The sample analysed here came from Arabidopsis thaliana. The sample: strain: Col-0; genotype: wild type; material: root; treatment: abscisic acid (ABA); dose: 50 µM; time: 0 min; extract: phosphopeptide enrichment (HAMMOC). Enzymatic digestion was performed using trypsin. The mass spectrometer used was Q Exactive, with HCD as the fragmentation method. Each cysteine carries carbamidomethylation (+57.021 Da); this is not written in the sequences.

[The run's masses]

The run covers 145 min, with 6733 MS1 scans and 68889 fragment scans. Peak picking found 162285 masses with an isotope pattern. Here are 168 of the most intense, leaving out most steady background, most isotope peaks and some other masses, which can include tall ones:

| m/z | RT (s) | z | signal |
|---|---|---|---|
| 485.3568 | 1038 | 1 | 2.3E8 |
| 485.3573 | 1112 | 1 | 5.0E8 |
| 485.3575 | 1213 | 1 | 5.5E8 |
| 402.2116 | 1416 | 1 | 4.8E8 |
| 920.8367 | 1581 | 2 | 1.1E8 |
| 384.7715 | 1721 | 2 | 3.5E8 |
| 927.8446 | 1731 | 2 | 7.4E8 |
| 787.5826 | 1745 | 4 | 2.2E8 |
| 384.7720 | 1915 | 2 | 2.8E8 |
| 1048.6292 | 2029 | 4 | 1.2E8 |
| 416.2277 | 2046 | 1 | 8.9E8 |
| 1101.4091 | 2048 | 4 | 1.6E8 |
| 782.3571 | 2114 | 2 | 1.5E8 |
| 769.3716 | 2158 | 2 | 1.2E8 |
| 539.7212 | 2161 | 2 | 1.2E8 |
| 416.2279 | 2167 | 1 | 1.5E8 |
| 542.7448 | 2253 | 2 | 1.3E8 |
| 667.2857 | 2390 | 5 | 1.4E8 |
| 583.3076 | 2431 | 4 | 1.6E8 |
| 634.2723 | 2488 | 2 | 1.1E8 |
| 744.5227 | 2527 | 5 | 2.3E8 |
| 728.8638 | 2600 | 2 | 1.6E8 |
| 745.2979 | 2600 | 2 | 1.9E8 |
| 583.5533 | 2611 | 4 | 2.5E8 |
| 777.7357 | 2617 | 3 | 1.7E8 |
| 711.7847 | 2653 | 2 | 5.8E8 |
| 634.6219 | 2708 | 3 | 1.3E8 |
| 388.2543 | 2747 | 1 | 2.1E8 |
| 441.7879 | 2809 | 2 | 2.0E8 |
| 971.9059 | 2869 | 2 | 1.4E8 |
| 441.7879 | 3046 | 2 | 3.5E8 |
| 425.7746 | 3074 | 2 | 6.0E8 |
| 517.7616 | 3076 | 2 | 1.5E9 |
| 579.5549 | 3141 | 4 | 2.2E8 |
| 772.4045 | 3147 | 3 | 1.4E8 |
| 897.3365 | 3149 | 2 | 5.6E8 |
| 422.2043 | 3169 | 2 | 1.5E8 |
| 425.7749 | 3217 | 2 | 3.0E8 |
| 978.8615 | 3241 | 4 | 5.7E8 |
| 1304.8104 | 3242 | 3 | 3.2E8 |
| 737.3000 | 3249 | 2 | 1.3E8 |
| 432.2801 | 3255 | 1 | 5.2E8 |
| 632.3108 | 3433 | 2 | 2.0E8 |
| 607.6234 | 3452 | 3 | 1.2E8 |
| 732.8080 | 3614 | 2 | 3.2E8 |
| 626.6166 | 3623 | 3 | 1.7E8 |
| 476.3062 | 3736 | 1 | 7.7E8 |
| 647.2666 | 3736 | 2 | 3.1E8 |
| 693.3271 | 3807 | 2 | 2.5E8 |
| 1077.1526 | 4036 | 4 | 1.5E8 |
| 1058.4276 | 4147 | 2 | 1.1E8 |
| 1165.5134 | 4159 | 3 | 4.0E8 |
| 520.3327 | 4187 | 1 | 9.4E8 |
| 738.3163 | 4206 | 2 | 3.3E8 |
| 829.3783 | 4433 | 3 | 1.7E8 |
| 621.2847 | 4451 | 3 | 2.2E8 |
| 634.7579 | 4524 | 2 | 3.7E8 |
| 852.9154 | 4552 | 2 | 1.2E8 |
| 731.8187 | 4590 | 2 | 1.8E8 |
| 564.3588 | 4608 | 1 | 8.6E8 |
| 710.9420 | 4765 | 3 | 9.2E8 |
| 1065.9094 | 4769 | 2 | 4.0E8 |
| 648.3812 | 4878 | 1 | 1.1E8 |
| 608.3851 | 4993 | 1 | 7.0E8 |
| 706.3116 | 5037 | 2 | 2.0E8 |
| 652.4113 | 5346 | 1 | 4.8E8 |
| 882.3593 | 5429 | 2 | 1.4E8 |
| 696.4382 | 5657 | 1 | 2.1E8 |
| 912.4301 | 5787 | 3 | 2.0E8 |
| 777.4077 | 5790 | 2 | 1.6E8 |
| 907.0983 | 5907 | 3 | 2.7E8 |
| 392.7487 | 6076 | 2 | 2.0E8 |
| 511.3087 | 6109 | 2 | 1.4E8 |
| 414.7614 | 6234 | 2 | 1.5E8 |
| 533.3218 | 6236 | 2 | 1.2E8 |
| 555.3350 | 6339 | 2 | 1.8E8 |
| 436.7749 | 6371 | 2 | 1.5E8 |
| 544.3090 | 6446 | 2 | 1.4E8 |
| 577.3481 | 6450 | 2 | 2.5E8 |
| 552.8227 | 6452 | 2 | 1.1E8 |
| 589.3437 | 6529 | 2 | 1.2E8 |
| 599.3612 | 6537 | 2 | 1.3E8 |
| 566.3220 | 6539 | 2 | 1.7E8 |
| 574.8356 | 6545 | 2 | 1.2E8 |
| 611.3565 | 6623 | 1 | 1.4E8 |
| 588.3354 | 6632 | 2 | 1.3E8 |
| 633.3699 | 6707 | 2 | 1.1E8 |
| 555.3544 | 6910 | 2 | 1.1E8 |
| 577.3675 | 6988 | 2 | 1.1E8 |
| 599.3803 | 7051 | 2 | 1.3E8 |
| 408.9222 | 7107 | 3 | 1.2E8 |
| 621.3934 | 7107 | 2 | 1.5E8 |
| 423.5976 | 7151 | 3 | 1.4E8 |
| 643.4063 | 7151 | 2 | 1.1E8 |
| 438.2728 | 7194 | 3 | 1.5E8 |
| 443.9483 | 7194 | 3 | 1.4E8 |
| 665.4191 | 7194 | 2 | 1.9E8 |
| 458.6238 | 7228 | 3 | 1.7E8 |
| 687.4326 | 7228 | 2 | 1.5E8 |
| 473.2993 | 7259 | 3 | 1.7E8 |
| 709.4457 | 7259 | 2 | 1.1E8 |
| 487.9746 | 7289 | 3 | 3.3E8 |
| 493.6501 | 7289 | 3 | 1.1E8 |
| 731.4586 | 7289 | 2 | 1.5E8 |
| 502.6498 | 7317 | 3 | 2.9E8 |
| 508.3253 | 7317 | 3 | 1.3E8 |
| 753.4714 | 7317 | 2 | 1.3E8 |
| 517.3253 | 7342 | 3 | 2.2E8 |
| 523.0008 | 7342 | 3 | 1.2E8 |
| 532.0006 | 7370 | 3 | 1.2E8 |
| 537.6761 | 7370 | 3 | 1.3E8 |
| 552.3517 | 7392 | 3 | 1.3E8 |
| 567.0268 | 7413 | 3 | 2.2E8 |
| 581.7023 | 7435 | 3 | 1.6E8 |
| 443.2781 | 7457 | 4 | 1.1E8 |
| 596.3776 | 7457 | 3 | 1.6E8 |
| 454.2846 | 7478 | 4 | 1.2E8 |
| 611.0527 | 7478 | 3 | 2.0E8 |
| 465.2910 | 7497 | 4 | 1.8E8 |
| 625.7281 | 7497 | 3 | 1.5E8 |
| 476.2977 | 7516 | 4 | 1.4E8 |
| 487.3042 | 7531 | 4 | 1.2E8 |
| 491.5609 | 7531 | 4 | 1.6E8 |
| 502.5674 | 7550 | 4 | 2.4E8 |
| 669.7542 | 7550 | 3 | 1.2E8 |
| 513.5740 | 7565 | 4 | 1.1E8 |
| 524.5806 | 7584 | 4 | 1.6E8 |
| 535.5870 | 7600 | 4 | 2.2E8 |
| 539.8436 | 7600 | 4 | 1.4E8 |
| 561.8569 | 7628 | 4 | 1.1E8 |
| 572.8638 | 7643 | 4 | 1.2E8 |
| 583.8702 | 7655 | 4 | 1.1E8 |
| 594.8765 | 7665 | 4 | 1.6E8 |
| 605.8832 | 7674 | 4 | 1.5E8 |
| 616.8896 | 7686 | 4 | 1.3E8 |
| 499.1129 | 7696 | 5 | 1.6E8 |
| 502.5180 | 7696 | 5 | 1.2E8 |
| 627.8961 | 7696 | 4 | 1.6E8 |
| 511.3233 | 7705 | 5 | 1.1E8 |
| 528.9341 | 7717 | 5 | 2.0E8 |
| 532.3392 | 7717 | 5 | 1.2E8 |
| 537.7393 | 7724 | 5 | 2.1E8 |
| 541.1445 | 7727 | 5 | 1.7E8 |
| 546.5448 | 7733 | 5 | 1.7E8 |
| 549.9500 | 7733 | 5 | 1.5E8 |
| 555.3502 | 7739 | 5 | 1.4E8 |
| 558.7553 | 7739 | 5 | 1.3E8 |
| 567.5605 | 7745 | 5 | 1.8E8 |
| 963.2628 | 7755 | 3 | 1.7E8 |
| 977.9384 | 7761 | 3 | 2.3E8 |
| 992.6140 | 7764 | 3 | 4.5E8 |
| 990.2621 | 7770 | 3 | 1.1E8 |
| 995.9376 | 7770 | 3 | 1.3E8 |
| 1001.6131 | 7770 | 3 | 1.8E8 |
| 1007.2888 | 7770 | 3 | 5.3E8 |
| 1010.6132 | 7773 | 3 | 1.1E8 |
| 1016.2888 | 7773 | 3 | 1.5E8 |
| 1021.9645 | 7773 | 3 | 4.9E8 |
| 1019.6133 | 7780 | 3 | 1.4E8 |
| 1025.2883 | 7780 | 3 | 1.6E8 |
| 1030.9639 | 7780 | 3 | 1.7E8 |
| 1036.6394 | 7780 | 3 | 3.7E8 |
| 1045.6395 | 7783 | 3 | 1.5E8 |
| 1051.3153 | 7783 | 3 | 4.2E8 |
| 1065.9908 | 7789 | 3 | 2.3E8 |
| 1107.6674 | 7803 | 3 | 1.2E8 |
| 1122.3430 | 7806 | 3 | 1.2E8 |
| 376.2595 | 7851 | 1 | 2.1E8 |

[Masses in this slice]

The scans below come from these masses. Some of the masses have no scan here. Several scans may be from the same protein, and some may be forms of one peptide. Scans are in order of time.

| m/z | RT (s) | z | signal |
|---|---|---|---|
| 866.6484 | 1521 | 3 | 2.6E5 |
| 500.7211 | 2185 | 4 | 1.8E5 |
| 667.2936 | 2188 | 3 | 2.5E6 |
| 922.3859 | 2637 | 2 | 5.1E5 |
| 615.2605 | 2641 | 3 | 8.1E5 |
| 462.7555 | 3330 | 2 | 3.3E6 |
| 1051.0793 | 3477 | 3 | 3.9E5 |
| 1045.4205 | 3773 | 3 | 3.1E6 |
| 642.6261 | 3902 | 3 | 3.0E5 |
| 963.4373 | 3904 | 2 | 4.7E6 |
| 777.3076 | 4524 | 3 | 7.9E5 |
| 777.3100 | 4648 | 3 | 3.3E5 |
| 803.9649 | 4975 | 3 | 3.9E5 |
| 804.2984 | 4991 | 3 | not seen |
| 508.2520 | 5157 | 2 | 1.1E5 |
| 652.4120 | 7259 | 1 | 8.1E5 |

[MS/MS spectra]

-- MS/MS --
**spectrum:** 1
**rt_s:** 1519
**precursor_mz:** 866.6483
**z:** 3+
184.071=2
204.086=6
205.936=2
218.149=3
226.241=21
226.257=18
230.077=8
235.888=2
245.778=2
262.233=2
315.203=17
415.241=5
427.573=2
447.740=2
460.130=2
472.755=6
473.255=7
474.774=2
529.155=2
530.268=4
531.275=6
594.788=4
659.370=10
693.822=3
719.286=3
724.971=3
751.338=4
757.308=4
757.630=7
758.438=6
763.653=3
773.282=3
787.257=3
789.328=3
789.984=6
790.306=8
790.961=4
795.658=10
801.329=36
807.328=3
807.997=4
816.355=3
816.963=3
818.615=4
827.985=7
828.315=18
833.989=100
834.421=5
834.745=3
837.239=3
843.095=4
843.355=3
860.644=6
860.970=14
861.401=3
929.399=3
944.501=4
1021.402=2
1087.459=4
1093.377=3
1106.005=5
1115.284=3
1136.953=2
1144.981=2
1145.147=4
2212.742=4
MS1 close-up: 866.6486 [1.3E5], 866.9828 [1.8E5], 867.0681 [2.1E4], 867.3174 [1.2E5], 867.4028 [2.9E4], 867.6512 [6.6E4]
Shortlist: {"NDDDS[Phospho]DKEDES[Phospho]EDDAVKSEPAK": "high, 99%"}
From: G-patch domain-containing protein 1 (GDP1, Q940M0)
Fragment matches: y2 +AK = 218.149, y3 +P = 315.203, y5 +SE = 531.275, y6 +K = 659.370, y7 +V = 758.438, y8²⁺ +A = 415.241, y9 +D = 944.501, y9²⁺ = 472.755, y10²⁺ +D = 530.268, y11²⁺ +E = 594.788, b2 +ND = 230.077, b4 +DD = 460.130, y13-H3PO4²⁺ = 693.822, y14-H3PO4²⁺ = 751.338, b5-H3PO4 = 529.155, b19-H3PO4²⁺ = 1093.377, p-H3PO4³⁺ = 833.989, p-H2O³⁺ = 860.644, p-NH3³⁺ = 860.970, y9²⁺ isotope = 473.255

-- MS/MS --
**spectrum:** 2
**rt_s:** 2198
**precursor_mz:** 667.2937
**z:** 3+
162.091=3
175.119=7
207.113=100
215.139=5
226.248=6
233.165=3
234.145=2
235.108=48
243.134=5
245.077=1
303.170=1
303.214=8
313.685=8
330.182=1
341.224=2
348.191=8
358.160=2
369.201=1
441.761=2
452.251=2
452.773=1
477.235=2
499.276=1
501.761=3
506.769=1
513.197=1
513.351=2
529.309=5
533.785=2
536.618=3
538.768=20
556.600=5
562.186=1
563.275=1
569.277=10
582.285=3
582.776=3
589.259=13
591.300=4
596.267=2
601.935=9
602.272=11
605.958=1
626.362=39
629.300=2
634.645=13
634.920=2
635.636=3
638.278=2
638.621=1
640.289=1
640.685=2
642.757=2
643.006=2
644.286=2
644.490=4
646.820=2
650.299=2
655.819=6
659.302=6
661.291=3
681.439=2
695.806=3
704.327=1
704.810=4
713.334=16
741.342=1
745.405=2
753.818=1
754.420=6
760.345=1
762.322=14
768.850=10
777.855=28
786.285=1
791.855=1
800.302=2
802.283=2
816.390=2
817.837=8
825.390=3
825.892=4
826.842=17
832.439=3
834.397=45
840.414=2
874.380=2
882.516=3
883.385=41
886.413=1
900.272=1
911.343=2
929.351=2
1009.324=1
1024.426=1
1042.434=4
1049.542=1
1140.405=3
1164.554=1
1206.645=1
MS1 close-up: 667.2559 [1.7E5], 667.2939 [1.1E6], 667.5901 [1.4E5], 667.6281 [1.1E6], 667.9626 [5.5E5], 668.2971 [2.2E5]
Shortlist: {"SFLEDEDS[Phospho]DKQPPEKR": "high, 99%"}
From: OCRE domain-containing protein (C24_LOCUS21622, A0A5S9Y2N8)
Fragment matches: y1 +R = 175.119, y2 +K = 303.214, y4 +PE = 529.309, y5 +P = 626.362, y5²⁺ = 313.685, y6 +Q = 754.420, y7 +K = 882.516, y7²⁺ = 441.761, y8²⁺ +D = 499.276, y9²⁺ +S[Phospho] = 582.776, y10²⁺ +D = 640.289, y11²⁺ +E = 704.810, y12²⁺ +D = 762.322, y13²⁺ +E = 826.842, y14²⁺ +L = 883.385, y14³⁺ = 589.259, y15³⁺ +F = 638.278, b2 +SF = 235.108, b3 +L = 348.191, b4 +E = 477.235, y6-NH3²⁺ = 369.201, y9-H3PO4²⁺ = 533.785, y10-H3PO4²⁺ = 591.300, y11-H3PO4²⁺ = 655.819, y11-H2O²⁺ = 695.806, y12-H3PO4²⁺ = 713.334, y13-H3PO4²⁺ = 777.855, y13-H2O²⁺ = 817.837, y14-H3PO4²⁺ = 834.397, y14-H2O²⁺ = 874.380, b3-H2O = 330.182, a2 = 207.113, p-H2O³⁺ = 661.291, int. LE-CO = 215.139, int. LE = 243.134, int. ED = 245.077, int. LED = 358.160, int. PPEK = 452.251

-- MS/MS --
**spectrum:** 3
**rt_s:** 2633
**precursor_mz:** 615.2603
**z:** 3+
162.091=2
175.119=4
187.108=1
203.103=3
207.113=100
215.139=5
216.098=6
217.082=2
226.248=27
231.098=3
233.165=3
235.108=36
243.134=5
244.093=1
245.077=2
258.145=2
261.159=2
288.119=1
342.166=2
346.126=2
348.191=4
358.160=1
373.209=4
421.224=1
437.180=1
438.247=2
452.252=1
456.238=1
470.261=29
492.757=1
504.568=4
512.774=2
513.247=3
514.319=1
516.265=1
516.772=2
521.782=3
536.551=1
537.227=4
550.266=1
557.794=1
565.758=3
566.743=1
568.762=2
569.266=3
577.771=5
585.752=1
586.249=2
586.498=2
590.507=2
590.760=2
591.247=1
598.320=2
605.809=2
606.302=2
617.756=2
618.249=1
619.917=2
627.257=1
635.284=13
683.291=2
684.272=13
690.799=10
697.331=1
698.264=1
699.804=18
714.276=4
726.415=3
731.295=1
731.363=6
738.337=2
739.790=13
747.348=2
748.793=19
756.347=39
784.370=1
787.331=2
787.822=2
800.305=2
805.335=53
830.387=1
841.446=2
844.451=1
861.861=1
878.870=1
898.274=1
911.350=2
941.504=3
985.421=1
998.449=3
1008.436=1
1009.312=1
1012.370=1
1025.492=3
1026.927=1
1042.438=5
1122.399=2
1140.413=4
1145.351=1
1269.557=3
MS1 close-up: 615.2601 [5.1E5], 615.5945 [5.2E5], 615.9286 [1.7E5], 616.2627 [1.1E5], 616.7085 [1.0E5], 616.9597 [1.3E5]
Against scan 2, the neutral mass is about 156.10 Da lighter. Shared peaks include that scan's b2 and b3. Shifted by that mass, divided by the ion's charge: that scan's y4 to 373.209 (y3 here), y5 to 470.261 (y4 here), y6 to 598.320 (y5 here), y7 to 726.415 (y6 here), y8²⁺ to 421.224 (y7²⁺ here).
Shortlist: {"SFLEDEDS[Phospho]DKQPPEK": "high, 99%"}
From: OCRE domain-containing protein (C24_LOCUS21622, A0A5S9Y2N8)
Fragment matches: y3 +PEK = 373.209, y3²⁺ = 187.108, y4 +P = 470.261, y5 +Q = 598.320, y6 +K = 726.415, y7 +D = 841.446, y7²⁺ = 421.224, y8 +S[Phospho] = 1008.436, y11²⁺ +DED = 684.272, y12²⁺ +E = 748.793, y13²⁺ +L = 805.335, y13³⁺ = 537.227, y14²⁺ +F = 878.870, y14³⁺ = 586.249, b2 +SF = 235.108, b3 +L = 348.191, y2-H2O = 258.145, y4-H2O = 452.252, y9-H3PO4 = 1025.492, y9-H3PO4²⁺ = 513.247, y10-H3PO4²⁺ = 577.771, y10-H2O²⁺ = 617.756, y10-NH3²⁺ = 618.249, y11-H3PO4 = 1269.557, y11-H3PO4²⁺ = 635.284, y12-H3PO4²⁺ = 699.804, y12-H2O²⁺ = 739.790, y13-H3PO4²⁺ = 756.347, a2 = 207.113, int. LE-CO = 215.139, int. ED-CO = 217.082, int. FL-CO = 233.165, int. LE = 243.134, int. ED = 245.077, int. FL = 261.159, int. LED = 358.160

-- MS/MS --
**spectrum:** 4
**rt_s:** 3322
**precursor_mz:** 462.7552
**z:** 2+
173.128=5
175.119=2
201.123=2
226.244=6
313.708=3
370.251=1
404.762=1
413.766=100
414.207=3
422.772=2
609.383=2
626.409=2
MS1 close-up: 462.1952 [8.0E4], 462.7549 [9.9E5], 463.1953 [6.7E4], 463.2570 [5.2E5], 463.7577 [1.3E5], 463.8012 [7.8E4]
Shortlist: {"SLLS[Phospho]LRR": "low, 60%", "SILS[Phospho]LRR": "very low, 10%"}
The I/L forms fit the peaks equally well.
From: Protein BYPASS1-LIKE (B1L, Q9M9U5), if the peptide is right
Fragment matches under the best match: y1 +R = 175.119, b2 +SL = 201.123, y5-H3PO4 = 626.409, y5-H3PO4²⁺ = 313.708, y6-H3PO4²⁺ = 370.251, a2 = 173.128, p-H3PO4²⁺ = 413.766

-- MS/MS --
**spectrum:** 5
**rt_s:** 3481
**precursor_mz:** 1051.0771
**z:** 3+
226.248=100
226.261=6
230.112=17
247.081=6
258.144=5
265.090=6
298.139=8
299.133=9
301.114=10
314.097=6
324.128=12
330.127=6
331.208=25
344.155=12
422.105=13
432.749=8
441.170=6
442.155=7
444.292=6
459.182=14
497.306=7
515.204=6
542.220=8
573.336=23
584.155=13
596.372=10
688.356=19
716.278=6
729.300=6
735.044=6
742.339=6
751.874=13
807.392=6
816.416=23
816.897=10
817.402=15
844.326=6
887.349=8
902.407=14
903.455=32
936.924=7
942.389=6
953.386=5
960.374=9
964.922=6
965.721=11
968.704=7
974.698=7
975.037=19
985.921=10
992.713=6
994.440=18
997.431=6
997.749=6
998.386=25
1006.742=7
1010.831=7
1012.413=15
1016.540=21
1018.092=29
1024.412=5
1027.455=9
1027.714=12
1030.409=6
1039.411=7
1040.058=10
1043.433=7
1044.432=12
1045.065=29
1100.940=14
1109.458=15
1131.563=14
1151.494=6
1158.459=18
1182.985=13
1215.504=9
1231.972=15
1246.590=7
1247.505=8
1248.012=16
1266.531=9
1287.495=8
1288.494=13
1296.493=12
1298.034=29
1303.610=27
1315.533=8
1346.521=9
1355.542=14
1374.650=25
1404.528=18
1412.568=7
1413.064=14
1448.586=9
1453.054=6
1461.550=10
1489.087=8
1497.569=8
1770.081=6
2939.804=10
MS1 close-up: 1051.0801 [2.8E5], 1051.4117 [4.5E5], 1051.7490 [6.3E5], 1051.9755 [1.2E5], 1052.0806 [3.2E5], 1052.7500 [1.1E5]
Shortlist: {"SAANDT[Phospho]EM[Oxidation]DDDSGN[Deamidated]EKAGDDLSQDEIGVR": "fairly high, 90%"}
From: OCRE domain-containing protein (C24_LOCUS21622, A0A5S9Y2N8)
Fragment matches: y3 +GVR = 331.208, y4 +I = 444.292, y5 +E = 573.336, y6 +D = 688.356, y7 +Q = 816.416, y8 +S = 903.455, y9 +L = 1016.540, y10 +D = 1131.563, y11 +D = 1246.590, y12 +G = 1303.610, y13 +A = 1374.650, y14²⁺ +K = 751.874, y17²⁺ +GN[Deamidated]E = 902.407, y25²⁺ = 1404.528, y26²⁺ +N = 1461.550, y27³⁺ +A = 998.386, b3 +SAA = 230.112, b4 +N = 344.155, b5 +D = 459.182, b19²⁺ = 1010.831, y15-H2O²⁺ = 807.392, y18-H2O²⁺ = 936.924, y19-H2O²⁺ = 994.440, y21-H2O²⁺ = 1109.458, y22-H2O²⁺ = 1182.985, y23-H2O²⁺ = 1247.505, y23-NH3²⁺ = 1248.012, y24-H3PO4²⁺ = 1298.034, y25-H3PO4²⁺ = 1355.542, y26-H3PO4²⁺ = 1412.568, y26-NH3²⁺ = 1453.054, b5-H2O = 441.170, b5-NH3 = 442.155, b6-H3PO4 = 542.220, p-H2O³⁺ = 1045.065, int. EK = 258.144, int. AND = 301.114, y26-H3PO4²⁺ isotope = 1413.064

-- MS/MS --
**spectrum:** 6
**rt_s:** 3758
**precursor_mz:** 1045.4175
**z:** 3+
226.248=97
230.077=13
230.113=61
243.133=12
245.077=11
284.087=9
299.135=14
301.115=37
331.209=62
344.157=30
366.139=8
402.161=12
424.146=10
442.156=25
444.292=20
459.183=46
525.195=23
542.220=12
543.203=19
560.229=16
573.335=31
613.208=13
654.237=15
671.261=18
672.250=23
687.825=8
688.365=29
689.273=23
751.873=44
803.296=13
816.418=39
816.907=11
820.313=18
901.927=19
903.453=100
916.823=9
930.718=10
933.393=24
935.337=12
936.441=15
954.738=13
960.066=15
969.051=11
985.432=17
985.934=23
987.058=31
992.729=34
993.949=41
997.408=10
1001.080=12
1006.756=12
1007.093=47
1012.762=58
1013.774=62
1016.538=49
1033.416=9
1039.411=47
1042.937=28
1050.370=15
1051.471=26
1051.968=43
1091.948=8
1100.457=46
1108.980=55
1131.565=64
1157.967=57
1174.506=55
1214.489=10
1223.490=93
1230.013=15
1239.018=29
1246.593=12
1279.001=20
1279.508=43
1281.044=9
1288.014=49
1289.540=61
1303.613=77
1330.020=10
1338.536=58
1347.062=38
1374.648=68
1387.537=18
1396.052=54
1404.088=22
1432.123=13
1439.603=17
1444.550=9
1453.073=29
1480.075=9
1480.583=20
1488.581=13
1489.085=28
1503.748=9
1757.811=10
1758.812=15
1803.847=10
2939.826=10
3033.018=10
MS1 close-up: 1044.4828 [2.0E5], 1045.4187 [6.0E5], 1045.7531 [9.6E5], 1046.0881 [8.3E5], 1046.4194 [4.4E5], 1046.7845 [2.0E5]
Against scan 5, this peptide measures about 16.98 Da lighter. The peaks in common include scan 5's y7, y8, y9, y10, y11, y12, y13 and y14²⁺. Shifted by that mass, divided by the ion's charge: that scan's y25²⁺ to 1396.052, y26²⁺ to 1453.073, y27³⁺ to 992.729.
Shortlist: {"SAANDTEMDDDS[Phospho]GNEKAGDDLSQDEIGVR": "high, 99%"}
From: OCRE domain-containing protein (C24_LOCUS21622, A0A5S9Y2N8)
Fragment matches: y3 +GVR = 331.209, y4 +I = 444.292, y5 +E = 573.335, y6 +D = 688.365, y7 +Q = 816.418, y8 +S = 903.453, y9 +L = 1016.538, y10 +D = 1131.565, y11 +D = 1246.593, y12 +G = 1303.613, y13 +A = 1374.648, y13²⁺ = 687.825, y14²⁺ +K = 751.873, y17²⁺ +GNE = 901.927, y18²⁺ +S[Phospho] = 985.432, y19²⁺ +D = 1042.937, y20²⁺ +D = 1100.457, y21²⁺ +D = 1157.967, y22²⁺ +M = 1223.490, y23²⁺ +E = 1288.014, y24²⁺ +T = 1338.536, y25²⁺ +D = 1396.052, y26²⁺ +N = 1453.073, y26³⁺ = 969.051, y27²⁺ +A = 1488.581, y27³⁺ = 992.729, b3 +SAA = 230.113, b4 +N = 344.157, b5 +D = 459.183, b6 +T = 560.229, b7 +E = 689.273, b8 +M = 820.313, b9 +D = 935.337, b10 +D = 1050.370, b28²⁺ = 1480.583, y18-H3PO4²⁺ = 936.441, y19-H3PO4²⁺ = 993.949, y20-H3PO4²⁺ = 1051.471, y20-NH3²⁺ = 1091.948, y21-H3PO4²⁺ = 1108.980, y22-H3PO4²⁺ = 1174.506, y22-H2O²⁺ = 1214.489, y23-H3PO4²⁺ = 1239.018, y23-H2O²⁺ = 1279.001, y23-NH3²⁺ = 1279.508, y24-H3PO4²⁺ = 1289.540, y24-NH3²⁺ = 1330.020, y25-H3PO4²⁺ = 1347.062, y25-NH3²⁺ = 1387.537, y26-H3PO4²⁺ = 1404.088, y26-NH3²⁺ = 1444.550, y27-H3PO4²⁺ = 1439.603, y27-NH3²⁺ = 1480.075, b5-NH3 = 442.156, b6-H2O = 542.220, b6-NH3 = 543.203, b7-H2O = 671.261, b7-NH3 = 672.250, b8-NH3 = 803.296, p-H3PO4³⁺ = 1012.762, p-H2O³⁺ = 1039.411, int. ND = 230.077, int. EI = 243.133, int. DE = 245.077, int. AND = 301.115, int. ANDT = 402.161, y18²⁺ isotope = 985.934, y20-H3PO4²⁺ isotope = 1051.968, y27²⁺ isotope = 1489.085

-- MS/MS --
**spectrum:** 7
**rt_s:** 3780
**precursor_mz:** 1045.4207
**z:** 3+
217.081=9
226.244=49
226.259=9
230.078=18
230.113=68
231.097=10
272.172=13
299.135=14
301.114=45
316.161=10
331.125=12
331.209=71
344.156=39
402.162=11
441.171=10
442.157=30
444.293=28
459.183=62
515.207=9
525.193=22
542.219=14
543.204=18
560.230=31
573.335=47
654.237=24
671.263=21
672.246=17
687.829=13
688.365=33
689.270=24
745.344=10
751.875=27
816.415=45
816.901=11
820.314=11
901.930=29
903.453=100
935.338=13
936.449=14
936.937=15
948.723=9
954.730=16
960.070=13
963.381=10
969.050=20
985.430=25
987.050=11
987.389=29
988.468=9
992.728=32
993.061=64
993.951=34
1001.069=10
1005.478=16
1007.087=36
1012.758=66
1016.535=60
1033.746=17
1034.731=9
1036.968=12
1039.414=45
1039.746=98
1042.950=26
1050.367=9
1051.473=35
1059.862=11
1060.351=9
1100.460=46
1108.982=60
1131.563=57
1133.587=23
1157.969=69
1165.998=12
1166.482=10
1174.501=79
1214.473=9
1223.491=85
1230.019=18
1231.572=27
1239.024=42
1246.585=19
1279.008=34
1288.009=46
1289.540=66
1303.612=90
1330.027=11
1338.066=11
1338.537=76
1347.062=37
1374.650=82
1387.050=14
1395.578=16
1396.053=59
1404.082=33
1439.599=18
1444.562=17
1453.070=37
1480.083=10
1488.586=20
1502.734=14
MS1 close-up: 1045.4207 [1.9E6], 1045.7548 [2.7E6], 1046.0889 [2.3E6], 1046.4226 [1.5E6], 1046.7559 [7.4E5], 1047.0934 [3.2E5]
The same precursor as scan 6 and at about the same time. The peaks in common include that scan's y22²⁺, y23²⁺, y24²⁺, y25²⁺, y26²⁺, y26³⁺, y27²⁺ and y27³⁺.
Shortlist: {"SAANDTEMDDDS[Phospho]GNEKAGDDLSQDEIGVR": "high, 99%"}
From: OCRE domain-containing protein (C24_LOCUS21622, A0A5S9Y2N8)
Fragment matches: y3 +GVR = 331.209, y4 +I = 444.293, y5 +E = 573.335, y6 +D = 688.365, y7 +Q = 816.415, y8 +S = 903.453, y9 +L = 1016.535, y10 +D = 1131.563, y11 +D = 1246.585, y12 +G = 1303.612, y13 +A = 1374.650, y13²⁺ = 687.829, y14 +K = 1502.734, y14²⁺ = 751.875, y17²⁺ +GNE = 901.930, y18²⁺ +S[Phospho] = 985.430, y19²⁺ +D = 1042.950, y20²⁺ +D = 1100.460, y21²⁺ +D = 1157.969, y22²⁺ +M = 1223.491, y23²⁺ +E = 1288.009, y24²⁺ +T = 1338.537, y25²⁺ +D = 1396.053, y26²⁺ +N = 1453.070, y26³⁺ = 969.050, y27²⁺ +A = 1488.586, y27³⁺ = 992.728, b3 +SAA = 230.113, b4 +N = 344.156, b5 +D = 459.183, b6 +T = 560.230, b7 +E = 689.270, b8 +M = 820.314, b9 +D = 935.338, b10 +D = 1050.367, b20²⁺ = 1059.862, y19-H3PO4²⁺ = 993.951, y20-H3PO4²⁺ = 1051.473, y21-H3PO4²⁺ = 1108.982, y22-H3PO4²⁺ = 1174.501, y22-H2O²⁺ = 1214.473, y23-H3PO4²⁺ = 1239.024, y23-H2O²⁺ = 1279.008, y24-H3PO4²⁺ = 1289.540, y24-NH3²⁺ = 1330.027, y25-H3PO4²⁺ = 1347.062, y25-H2O²⁺ = 1387.050, y26-H3PO4²⁺ = 1404.082, y26-NH3²⁺ = 1444.562, y27-H3PO4²⁺ = 1439.599, y27-NH3²⁺ = 1480.083, b5-H2O = 441.171, b5-NH3 = 442.157, b6-H2O = 542.219, b6-NH3 = 543.204, b7-H2O = 671.263, b7-NH3 = 672.246, a4 = 316.161, p-H3PO4³⁺ = 1012.758, p-H2O³⁺ = 1039.414, p-NH3³⁺ = 1039.746, int. DT = 217.081, int. ND = 230.078, int. TE = 231.097, int. AND = 301.114, int. NDT = 331.125, int. ANDT = 402.162, y27³⁺ isotope = 993.061

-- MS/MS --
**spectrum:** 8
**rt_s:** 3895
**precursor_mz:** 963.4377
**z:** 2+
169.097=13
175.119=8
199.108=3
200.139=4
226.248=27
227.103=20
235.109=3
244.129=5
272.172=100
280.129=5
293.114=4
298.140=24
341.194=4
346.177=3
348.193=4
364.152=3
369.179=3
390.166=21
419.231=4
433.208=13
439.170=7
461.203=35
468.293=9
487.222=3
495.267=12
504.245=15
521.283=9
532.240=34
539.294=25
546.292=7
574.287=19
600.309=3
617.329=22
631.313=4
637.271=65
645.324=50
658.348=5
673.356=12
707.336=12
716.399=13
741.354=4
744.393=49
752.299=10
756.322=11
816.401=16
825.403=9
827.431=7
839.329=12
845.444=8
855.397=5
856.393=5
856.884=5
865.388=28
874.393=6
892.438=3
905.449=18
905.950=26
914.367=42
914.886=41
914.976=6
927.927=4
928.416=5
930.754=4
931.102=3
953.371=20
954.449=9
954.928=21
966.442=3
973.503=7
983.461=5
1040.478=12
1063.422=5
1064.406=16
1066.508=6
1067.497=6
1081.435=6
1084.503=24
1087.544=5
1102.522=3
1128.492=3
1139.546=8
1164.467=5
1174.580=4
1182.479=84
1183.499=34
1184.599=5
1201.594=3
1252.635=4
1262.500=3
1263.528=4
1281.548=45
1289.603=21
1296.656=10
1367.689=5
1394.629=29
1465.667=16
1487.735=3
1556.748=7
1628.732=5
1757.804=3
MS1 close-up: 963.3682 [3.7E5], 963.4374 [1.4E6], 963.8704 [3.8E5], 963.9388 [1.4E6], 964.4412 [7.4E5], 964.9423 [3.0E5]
Shortlist: {"APEYALVTQNSDPTS[Phospho]PR": "high, 98%"}
From: Uncharacterized protein At4g08330, chloroplastic (At4g08330, Q9STN5)
Fragment matches: y1 +R = 175.119, y2 +P = 272.172, y3 +S[Phospho] = 439.170, y5 +PT = 637.271, y6 +D = 752.299, y7 +S = 839.329, y8 +N = 953.371, y9 +Q = 1081.435, y10 +T = 1182.479, y11 +V = 1281.548, y12 +L = 1394.629, y13 +A = 1465.667, y14 +Y = 1628.732, b2 +AP = 169.097, b3 +E = 298.140, b4 +Y = 461.203, b5 +A = 532.240, b6 +L = 645.324, b7 +V = 744.393, b8 +T = 845.444, b9 +Q = 973.503, b10 +N = 1087.544, b11 +S = 1174.580, b12 +D = 1289.603, y3-H3PO4 = 341.194, y5-H3PO4 = 539.294, y7-H3PO4 = 741.354, y8-H3PO4 = 855.397, y9-H3PO4 = 983.461, y9-H2O = 1063.422, y9-NH3 = 1064.406, y10-H3PO4 = 1084.503, y10-H2O = 1164.467, y11-H2O = 1263.528, y12-H3PO4 = 1296.656, y13-H3PO4 = 1367.689, b3-H2O = 280.129, b8-H2O = 827.431, a4 = 433.208, a5 = 504.245, a6 = 617.329, a7 = 716.399, p-NH3²⁺ = 954.928, int. PT = 199.108, int. PE = 227.103, int. YA = 235.109, int. EY = 293.114, int. YAL = 348.193, int. EYA = 364.152, int. PEY = 390.166, int. PEYAL = 574.287, int. PEYALV = 673.356, y8-H3PO4 isotope = 856.393

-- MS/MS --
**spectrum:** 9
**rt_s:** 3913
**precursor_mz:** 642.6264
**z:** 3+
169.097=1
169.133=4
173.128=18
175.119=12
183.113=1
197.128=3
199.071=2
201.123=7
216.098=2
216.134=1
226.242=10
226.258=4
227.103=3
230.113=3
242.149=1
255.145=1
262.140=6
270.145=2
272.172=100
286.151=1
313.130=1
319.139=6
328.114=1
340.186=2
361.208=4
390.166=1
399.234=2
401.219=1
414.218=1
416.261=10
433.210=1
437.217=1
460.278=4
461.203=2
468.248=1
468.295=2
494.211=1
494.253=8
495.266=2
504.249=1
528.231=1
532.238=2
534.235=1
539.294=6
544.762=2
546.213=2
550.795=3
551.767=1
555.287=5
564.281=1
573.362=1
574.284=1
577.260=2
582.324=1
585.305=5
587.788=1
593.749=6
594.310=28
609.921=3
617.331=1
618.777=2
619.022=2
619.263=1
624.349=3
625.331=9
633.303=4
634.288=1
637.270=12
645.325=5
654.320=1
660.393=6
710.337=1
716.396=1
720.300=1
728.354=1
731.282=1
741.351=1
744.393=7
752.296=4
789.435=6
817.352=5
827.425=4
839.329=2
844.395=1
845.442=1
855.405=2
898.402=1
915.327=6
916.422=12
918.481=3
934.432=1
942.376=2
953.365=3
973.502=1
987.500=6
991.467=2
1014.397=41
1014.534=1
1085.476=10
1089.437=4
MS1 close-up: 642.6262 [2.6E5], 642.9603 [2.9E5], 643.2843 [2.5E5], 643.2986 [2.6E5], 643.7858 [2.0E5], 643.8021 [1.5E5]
The same neutral mass as scan 8, in a different charge state and at about the same time. Shared peaks include scan 8's b8, b9, y1, y2, y5, y6, y7 and y8.
Shortlist: {"APEYALVTQNSDPTS[Phospho]PR": "fairly high, 95%"}
From: Uncharacterized protein At4g08330, chloroplastic (At4g08330, Q9STN5)
Fragment matches: y1 +R = 175.119, y2 +P = 272.172, y5 +PTS[Phospho] = 637.270, y5²⁺ = 319.139, y6 +D = 752.296, y7 +S = 839.329, y8 +N = 953.365, b2 +AP = 169.097, b4 +EY = 461.203, b5 +A = 532.238, b6 +L = 645.325, b7 +V = 744.393, b8 +T = 845.442, b9 +Q = 973.502, y2-NH3 = 255.145, y5-H3PO4 = 539.294, y5-H2O = 619.263, y6-H3PO4 = 654.320, y7-H3PO4 = 741.351, b8-H2O = 827.425, a3 = 270.145, a4 = 433.210, a5 = 504.249, a6 = 617.331, a7 = 716.396, int. PEY = 390.166, int. PEYAL = 574.284

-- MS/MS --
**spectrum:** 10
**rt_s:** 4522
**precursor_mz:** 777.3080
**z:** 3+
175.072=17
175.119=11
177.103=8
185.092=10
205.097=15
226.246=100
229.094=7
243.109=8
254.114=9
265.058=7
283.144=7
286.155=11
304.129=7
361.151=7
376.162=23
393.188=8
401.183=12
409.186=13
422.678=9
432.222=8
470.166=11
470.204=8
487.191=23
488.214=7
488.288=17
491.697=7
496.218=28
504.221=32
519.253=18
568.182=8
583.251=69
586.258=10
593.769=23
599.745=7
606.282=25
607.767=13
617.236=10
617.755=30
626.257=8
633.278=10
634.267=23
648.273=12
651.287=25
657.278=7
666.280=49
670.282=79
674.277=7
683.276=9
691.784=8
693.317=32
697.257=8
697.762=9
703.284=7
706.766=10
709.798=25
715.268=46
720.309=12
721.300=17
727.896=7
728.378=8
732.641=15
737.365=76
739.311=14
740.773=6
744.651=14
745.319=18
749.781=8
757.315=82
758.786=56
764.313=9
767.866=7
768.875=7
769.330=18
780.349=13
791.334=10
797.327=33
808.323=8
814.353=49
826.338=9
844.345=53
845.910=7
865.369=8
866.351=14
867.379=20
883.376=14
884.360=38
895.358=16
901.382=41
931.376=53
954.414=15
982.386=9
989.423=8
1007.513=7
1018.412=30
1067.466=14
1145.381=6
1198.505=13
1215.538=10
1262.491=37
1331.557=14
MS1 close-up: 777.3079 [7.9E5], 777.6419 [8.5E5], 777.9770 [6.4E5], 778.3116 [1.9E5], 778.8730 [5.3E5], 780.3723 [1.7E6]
Shortlist: {"FGGNQFYSPS[Phospho]FSSSSSSSSM[Oxidation]R": "fairly high, 95%"}
From: Uncharacterized protein At4g08330, chloroplastic (At4g08330, Q9STN5)
Fragment matches: y1 +R = 175.119, y3 +SM[Oxidation] = 409.186, y4 +S = 496.218, y5 +S = 583.251, y6 +S = 670.282, y7 +S = 757.315, y8 +S = 844.345, y8²⁺ = 422.678, y9 +S = 931.376, y10 +S = 1018.412, y13²⁺ +PS[Phospho]F = 715.268, y14²⁺ +S = 758.786, b2 +FG = 205.097, b4 +GN = 376.162, b5 +Q = 504.221, b6 +F = 651.287, b7 +Y = 814.353, b8 +S = 901.382, y4-CH4SO = 432.222, y5-CH4SO = 519.253, y6-CH4SO = 606.282, y7-CH4SO = 693.317, y7-H2O = 739.311, y8-CH4SO = 780.349, y8-H2O = 826.338, y9-CH4SO = 867.379, y10-CH4SO = 954.414, y12-H3PO4²⁺ = 617.755, y13-H3PO4 = 1331.557, y13-H3PO4²⁺ = 666.280, y14-H3PO4²⁺ = 709.798, y14-H2O²⁺ = 749.781, y15-H3PO4²⁺ = 791.334, b5-NH3 = 487.191, b6-H2O = 633.278, b6-NH3 = 634.267, b7-NH3 = 797.327, b8-H2O = 883.376, b8-NH3 = 884.360, b10-H3PO4 = 1067.466, a2 = 177.103, p-H3PO4³⁺ = 744.651, int. SS = 175.072, int. SP = 185.092, int. GGN = 229.094, int. NQ = 243.109, int. PS[Phospho] = 265.058

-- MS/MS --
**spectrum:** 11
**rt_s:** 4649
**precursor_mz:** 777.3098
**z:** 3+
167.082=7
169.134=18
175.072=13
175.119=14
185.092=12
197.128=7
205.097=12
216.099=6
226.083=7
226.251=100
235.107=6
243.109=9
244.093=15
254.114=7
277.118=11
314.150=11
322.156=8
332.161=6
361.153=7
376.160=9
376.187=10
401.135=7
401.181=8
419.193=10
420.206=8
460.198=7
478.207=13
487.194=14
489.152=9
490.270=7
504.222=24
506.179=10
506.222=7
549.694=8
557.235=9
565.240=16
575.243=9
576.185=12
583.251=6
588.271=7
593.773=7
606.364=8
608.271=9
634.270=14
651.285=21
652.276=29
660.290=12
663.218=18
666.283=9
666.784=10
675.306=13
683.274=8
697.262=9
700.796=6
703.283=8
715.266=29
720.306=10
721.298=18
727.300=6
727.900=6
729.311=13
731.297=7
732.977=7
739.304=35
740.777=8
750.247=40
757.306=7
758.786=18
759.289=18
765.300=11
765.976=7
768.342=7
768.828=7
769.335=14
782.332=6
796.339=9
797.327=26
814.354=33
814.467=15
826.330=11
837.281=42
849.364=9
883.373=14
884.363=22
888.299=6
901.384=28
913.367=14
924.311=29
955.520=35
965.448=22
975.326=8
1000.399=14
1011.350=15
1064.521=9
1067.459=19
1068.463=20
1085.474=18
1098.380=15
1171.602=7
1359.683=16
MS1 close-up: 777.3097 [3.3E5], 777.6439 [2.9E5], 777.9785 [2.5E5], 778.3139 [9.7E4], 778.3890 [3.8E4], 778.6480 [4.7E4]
Same precursor as scan 10, but 2 min later. A modification may sit on another residue here, which would move the fragments between the two sites. The peaks in common include that scan's b4, b5, b6, b7, b8, y1, y13²⁺ and y14²⁺.
Shortlist: {"FGGNQFYSPSFSSSSSSSS[Phospho]M[Oxidation]R": "fairly high, 85%", "FGGNQFYSPSFSSSSSSS[Phospho]SM[Oxidation]R": "very low, 10%"}
The site of the modification is ambiguous.
From: Uncharacterized protein At4g08330, chloroplastic (At4g08330, Q9STN5)
Fragment matches under the best match: y1 +R = 175.119, y2 +M[Oxidation] = 322.156, y3 +S[Phospho] = 489.152, y4 +S = 576.185, y5 +S = 663.218, y6 +S = 750.247, y7 +S = 837.281, y8 +S = 924.311, y9 +S = 1011.350, y9²⁺ = 506.179, y10 +S = 1098.380, y10²⁺ = 549.694, y13²⁺ +PSF = 715.266, y14²⁺ +S = 758.786, b2 +FG = 205.097, b4 +GN = 376.160, b5 +Q = 504.222, b6 +F = 651.285, b7 +Y = 814.354, b8 +S = 901.384, b10 +PS = 1085.474, y4-H3PO4 = 478.207, y5-H3PO4 = 565.240, y6-H3PO4 = 652.276, y7-H3PO4 = 739.304, y8-H3PO4 = 826.330, y9-H3PO4 = 913.367, y10-H3PO4 = 1000.399, y13-H3PO4²⁺ = 666.283, y13-CH4SO²⁺ = 683.274, b5-NH3 = 487.194, b6-NH3 = 634.270, b7-H2O = 796.339, b7-NH3 = 797.327, b8-H2O = 883.373, b8-NH3 = 884.363, b10-H2O = 1067.459, b10-NH3 = 1068.463, int. SP-H2O = 167.082, int. SS = 175.072, int. SP = 185.092, int. SF = 235.107, int. NQ = 243.109, int. PSF-H2O = 314.150, int. PSF = 332.161, int. SPSF = 419.193, int. PSFSS = 506.222, y13-H3PO4²⁺ isotope = 666.784, y14²⁺ isotope = 759.289

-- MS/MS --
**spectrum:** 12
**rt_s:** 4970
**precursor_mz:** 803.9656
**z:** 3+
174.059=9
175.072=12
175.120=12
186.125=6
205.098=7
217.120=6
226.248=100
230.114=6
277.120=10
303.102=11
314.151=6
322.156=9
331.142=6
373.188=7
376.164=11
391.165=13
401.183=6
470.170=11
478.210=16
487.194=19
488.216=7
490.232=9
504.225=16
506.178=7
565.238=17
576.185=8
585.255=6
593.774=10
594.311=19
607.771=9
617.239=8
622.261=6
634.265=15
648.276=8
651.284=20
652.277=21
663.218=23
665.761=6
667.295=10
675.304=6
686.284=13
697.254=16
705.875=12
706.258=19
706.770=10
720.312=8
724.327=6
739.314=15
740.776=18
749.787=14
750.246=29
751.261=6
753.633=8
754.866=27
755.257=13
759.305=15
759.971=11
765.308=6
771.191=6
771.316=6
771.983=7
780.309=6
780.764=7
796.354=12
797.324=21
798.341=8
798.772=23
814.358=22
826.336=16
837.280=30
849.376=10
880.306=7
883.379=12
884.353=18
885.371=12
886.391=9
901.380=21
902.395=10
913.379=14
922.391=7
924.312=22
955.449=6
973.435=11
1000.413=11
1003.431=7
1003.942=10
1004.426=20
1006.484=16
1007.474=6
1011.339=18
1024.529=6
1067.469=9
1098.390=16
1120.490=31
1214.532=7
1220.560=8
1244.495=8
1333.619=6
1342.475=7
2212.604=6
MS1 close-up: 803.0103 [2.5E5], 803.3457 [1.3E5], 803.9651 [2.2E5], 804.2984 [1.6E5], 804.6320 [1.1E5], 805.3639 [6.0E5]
Relative to scan 11, the neutral mass is about 79.97 Da heavier. Shared peaks include that scan's y4, y5, y6, y7, y8, y9, y9²⁺ and y10. Shifted by that mass, divided by the ion's charge: scan 11's y13²⁺ to 755.257, y14²⁺ to 798.772.
Shortlist: {"FGGNQFYSPS[Phospho]FSSSSSSSS[Phospho]M[Oxidation]R": "low, 60%", "FGGNQFYSPS[Phospho]FSSSSSSS[Phospho]SM[Oxidation]R": "very low, 35%"}
The site of the modification is ambiguous.
From: Uncharacterized protein At4g08330, chloroplastic (At4g08330, Q9STN5)
Fragment matches under the best match: y1 +R = 175.120, y2 +M[Oxidation] = 322.156, y4 +SS[Phospho] = 576.185, y5 +S = 663.218, y6 +S = 750.246, y7 +S = 837.280, y8 +S = 924.312, y9 +S = 1011.339, y9²⁺ = 506.178, y10 +S = 1098.390, y13²⁺ +PS[Phospho]F = 755.257, y14²⁺ +S = 798.772, y15²⁺ +Y = 880.306, b2 +FG = 205.098, b4 +GN = 376.164, b5 +Q = 504.225, b6 +F = 651.284, b7 +Y = 814.358, b8 +S = 901.380, y4-H3PO4 = 478.210, y5-H3PO4 = 565.238, y6-H3PO4 = 652.277, y7-H3PO4 = 739.314, y8-H3PO4 = 826.336, y9-H3PO4 = 913.379, y10-H3PO4 = 1000.413, y13-H3PO4²⁺ = 706.258, y14-H3PO4²⁺ = 749.787, b5-NH3 = 487.194, b6-NH3 = 634.265, b7-H2O = 796.354, b7-NH3 = 797.324, b8-H2O = 883.379, b8-NH3 = 884.353, b10-H3PO4 = 1067.469, b11-H3PO4 = 1214.532, p-H3PO4³⁺ = 771.316, int. SS = 175.072

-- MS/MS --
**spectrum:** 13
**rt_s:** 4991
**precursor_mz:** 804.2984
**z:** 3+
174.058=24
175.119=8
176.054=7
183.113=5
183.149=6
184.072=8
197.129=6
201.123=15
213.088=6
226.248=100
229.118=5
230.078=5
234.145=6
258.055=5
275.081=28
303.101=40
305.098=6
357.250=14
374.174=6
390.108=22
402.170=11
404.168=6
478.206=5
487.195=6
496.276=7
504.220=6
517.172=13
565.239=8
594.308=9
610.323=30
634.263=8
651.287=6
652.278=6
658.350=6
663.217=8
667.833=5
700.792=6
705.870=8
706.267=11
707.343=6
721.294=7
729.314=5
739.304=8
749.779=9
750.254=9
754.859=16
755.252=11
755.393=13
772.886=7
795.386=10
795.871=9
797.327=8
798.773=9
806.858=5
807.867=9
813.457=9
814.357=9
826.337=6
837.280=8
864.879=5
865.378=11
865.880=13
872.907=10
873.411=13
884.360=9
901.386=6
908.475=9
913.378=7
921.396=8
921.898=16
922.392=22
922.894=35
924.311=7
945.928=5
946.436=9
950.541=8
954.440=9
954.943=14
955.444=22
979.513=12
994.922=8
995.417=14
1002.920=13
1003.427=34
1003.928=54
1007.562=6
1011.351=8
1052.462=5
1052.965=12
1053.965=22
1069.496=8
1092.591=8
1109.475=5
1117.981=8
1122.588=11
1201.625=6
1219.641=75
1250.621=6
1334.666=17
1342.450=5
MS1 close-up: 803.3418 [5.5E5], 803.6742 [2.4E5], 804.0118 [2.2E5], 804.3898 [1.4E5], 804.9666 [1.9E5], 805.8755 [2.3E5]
Shortlist: {"FGGNQFYSPSFS[Phospho]SSSSSSS[Phospho]M[Oxidation]R picked at isotope +1": "very low, 30%", "FGGNQFYSPSFS[Phospho]SSSSSS[Phospho]SM[Oxidation]R picked at isotope +1": "very low, 25%", "FGGNQFYSPS[Phospho]FSSSSSSSS[Phospho]M[Oxidation]R picked at isotope +1": "very low, 20%", "FGGNQFYSPS[Phospho]FSSSSSSS[Phospho]SM[Oxidation]R picked at isotope +1": "very low, 15%"}
The site of the modification is ambiguous.
From: Uncharacterized protein At4g08330, chloroplastic (At4g08330, Q9STN5)
Fragment matches under the best match: y1 +R = 175.119, y5 = 663.217, y6 +S = 750.254, y7 +S = 837.280, y8 +S = 924.311, y9 +S = 1011.351, y13²⁺ = 755.252, y14²⁺ +S = 798.773, b5 = 504.220, b6 +F = 651.287, b7 +Y = 814.357, b8 +S = 901.386, y4-H3PO4 = 478.206, y5-H3PO4 = 565.239, y6-H3PO4 = 652.278, y7-H3PO4 = 739.304, y8-H3PO4 = 826.337, y9-H3PO4 = 913.378, y13-H3PO4²⁺ = 706.267, y14-H3PO4²⁺ = 749.779, b5-NH3 = 487.195, b6-NH3 = 634.263, b7-NH3 = 797.327, b8-NH3 = 884.360

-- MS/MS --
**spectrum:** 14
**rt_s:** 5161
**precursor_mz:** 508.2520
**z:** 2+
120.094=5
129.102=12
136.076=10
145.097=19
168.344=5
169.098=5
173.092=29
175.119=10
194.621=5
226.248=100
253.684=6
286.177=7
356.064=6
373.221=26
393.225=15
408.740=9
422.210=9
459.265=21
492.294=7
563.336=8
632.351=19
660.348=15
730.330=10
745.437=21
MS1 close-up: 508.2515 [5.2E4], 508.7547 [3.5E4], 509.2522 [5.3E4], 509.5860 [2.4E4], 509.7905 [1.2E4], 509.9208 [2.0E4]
Shortlist: {"TALS[Phospho]AVFAR": "high, 99%"}
From: DNA excision repair protein ERCC-1 (ERCC1, Q9MA98)
Fragment matches: y1 +R = 175.119, y3 +FA = 393.225, y4 +V = 492.294, y5 +A = 563.336, y6 +S[Phospho] = 730.330, y7²⁺ +L = 422.210, b2 +TA = 173.092, b3 +L = 286.177, y6-H3PO4 = 632.351, y7-H3PO4 = 745.437, y7-H3PO4²⁺ = 373.221, y8-H3PO4²⁺ = 408.740, a2 = 145.097, p-H3PO4²⁺ = 459.265

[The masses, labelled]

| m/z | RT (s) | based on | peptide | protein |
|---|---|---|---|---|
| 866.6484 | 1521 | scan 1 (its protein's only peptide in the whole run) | NDDDS[Phospho]DKEDES[Phospho]EDDAVKSEPAK | GDP1 (rests on one peptide) |
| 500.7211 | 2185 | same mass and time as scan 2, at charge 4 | SFLEDEDS[Phospho]DKQPPEKR | OCRE domain-containing protein (A0A5S9Y2N8) |
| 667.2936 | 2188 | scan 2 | SFLEDEDS[Phospho]DKQPPEKR | OCRE domain-containing protein (A0A5S9Y2N8) |
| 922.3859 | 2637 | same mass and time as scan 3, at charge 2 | SFLEDEDS[Phospho]DKQPPEK | OCRE domain-containing protein (A0A5S9Y2N8) |
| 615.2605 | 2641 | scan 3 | SFLEDEDS[Phospho]DKQPPEK | OCRE domain-containing protein (A0A5S9Y2N8) |
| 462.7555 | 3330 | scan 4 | SLLS[Phospho]LRR (uncertain) | B1L, if the peptide is right |
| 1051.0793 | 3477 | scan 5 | SAANDT[Phospho]EM[Oxidation]DDDSGN[Deamidated]EKAGDDLSQDEIGVR | OCRE domain-containing protein (A0A5S9Y2N8) |
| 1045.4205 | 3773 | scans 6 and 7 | SAANDTEMDDDS[Phospho]GNEKAGDDLSQDEIGVR | OCRE domain-containing protein (A0A5S9Y2N8) |
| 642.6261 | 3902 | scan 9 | APEYALVTQNSDPTS[Phospho]PR | At4g08330 |
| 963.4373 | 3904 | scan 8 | APEYALVTQNSDPTS[Phospho]PR | At4g08330 |
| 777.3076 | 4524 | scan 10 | FGGNQFYSPS[Phospho]FSSSSSSSSM[Oxidation]R | At4g08330 |
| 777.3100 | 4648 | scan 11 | FGGNQFYSPSFSSSSSSSS[Phospho]M[Oxidation]R (site uncertain) | At4g08330 |
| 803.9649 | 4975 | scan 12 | FGGNQFYSPS[Phospho]FSSSSSSSS[Phospho]M[Oxidation]R (site uncertain) | At4g08330 |
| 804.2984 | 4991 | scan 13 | FGGNQFYSPSFS[Phospho]SSSSSSS[Phospho]M[Oxidation]R picked at isotope +1 (site uncertain) | At4g08330 |
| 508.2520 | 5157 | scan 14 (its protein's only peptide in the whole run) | TALS[Phospho]AVFAR | ERCC1 (rests on one peptide) |
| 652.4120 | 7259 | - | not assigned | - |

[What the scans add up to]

- Scans 2, 3, 5, 6 and 7: 3 peptides of OCRE domain-containing protein (C24_LOCUS21622, A0A5S9Y2N8). These scans cover residues 13-28 and 147-175 of its 351 residues.
- Scans 8, 9, 10, 11, 12 and 13: 2 peptides of Uncharacterized protein At4g08330, chloroplastic (At4g08330, Q9STN5). These scans cover residues 14-34 and 125-141 of its 164 residues.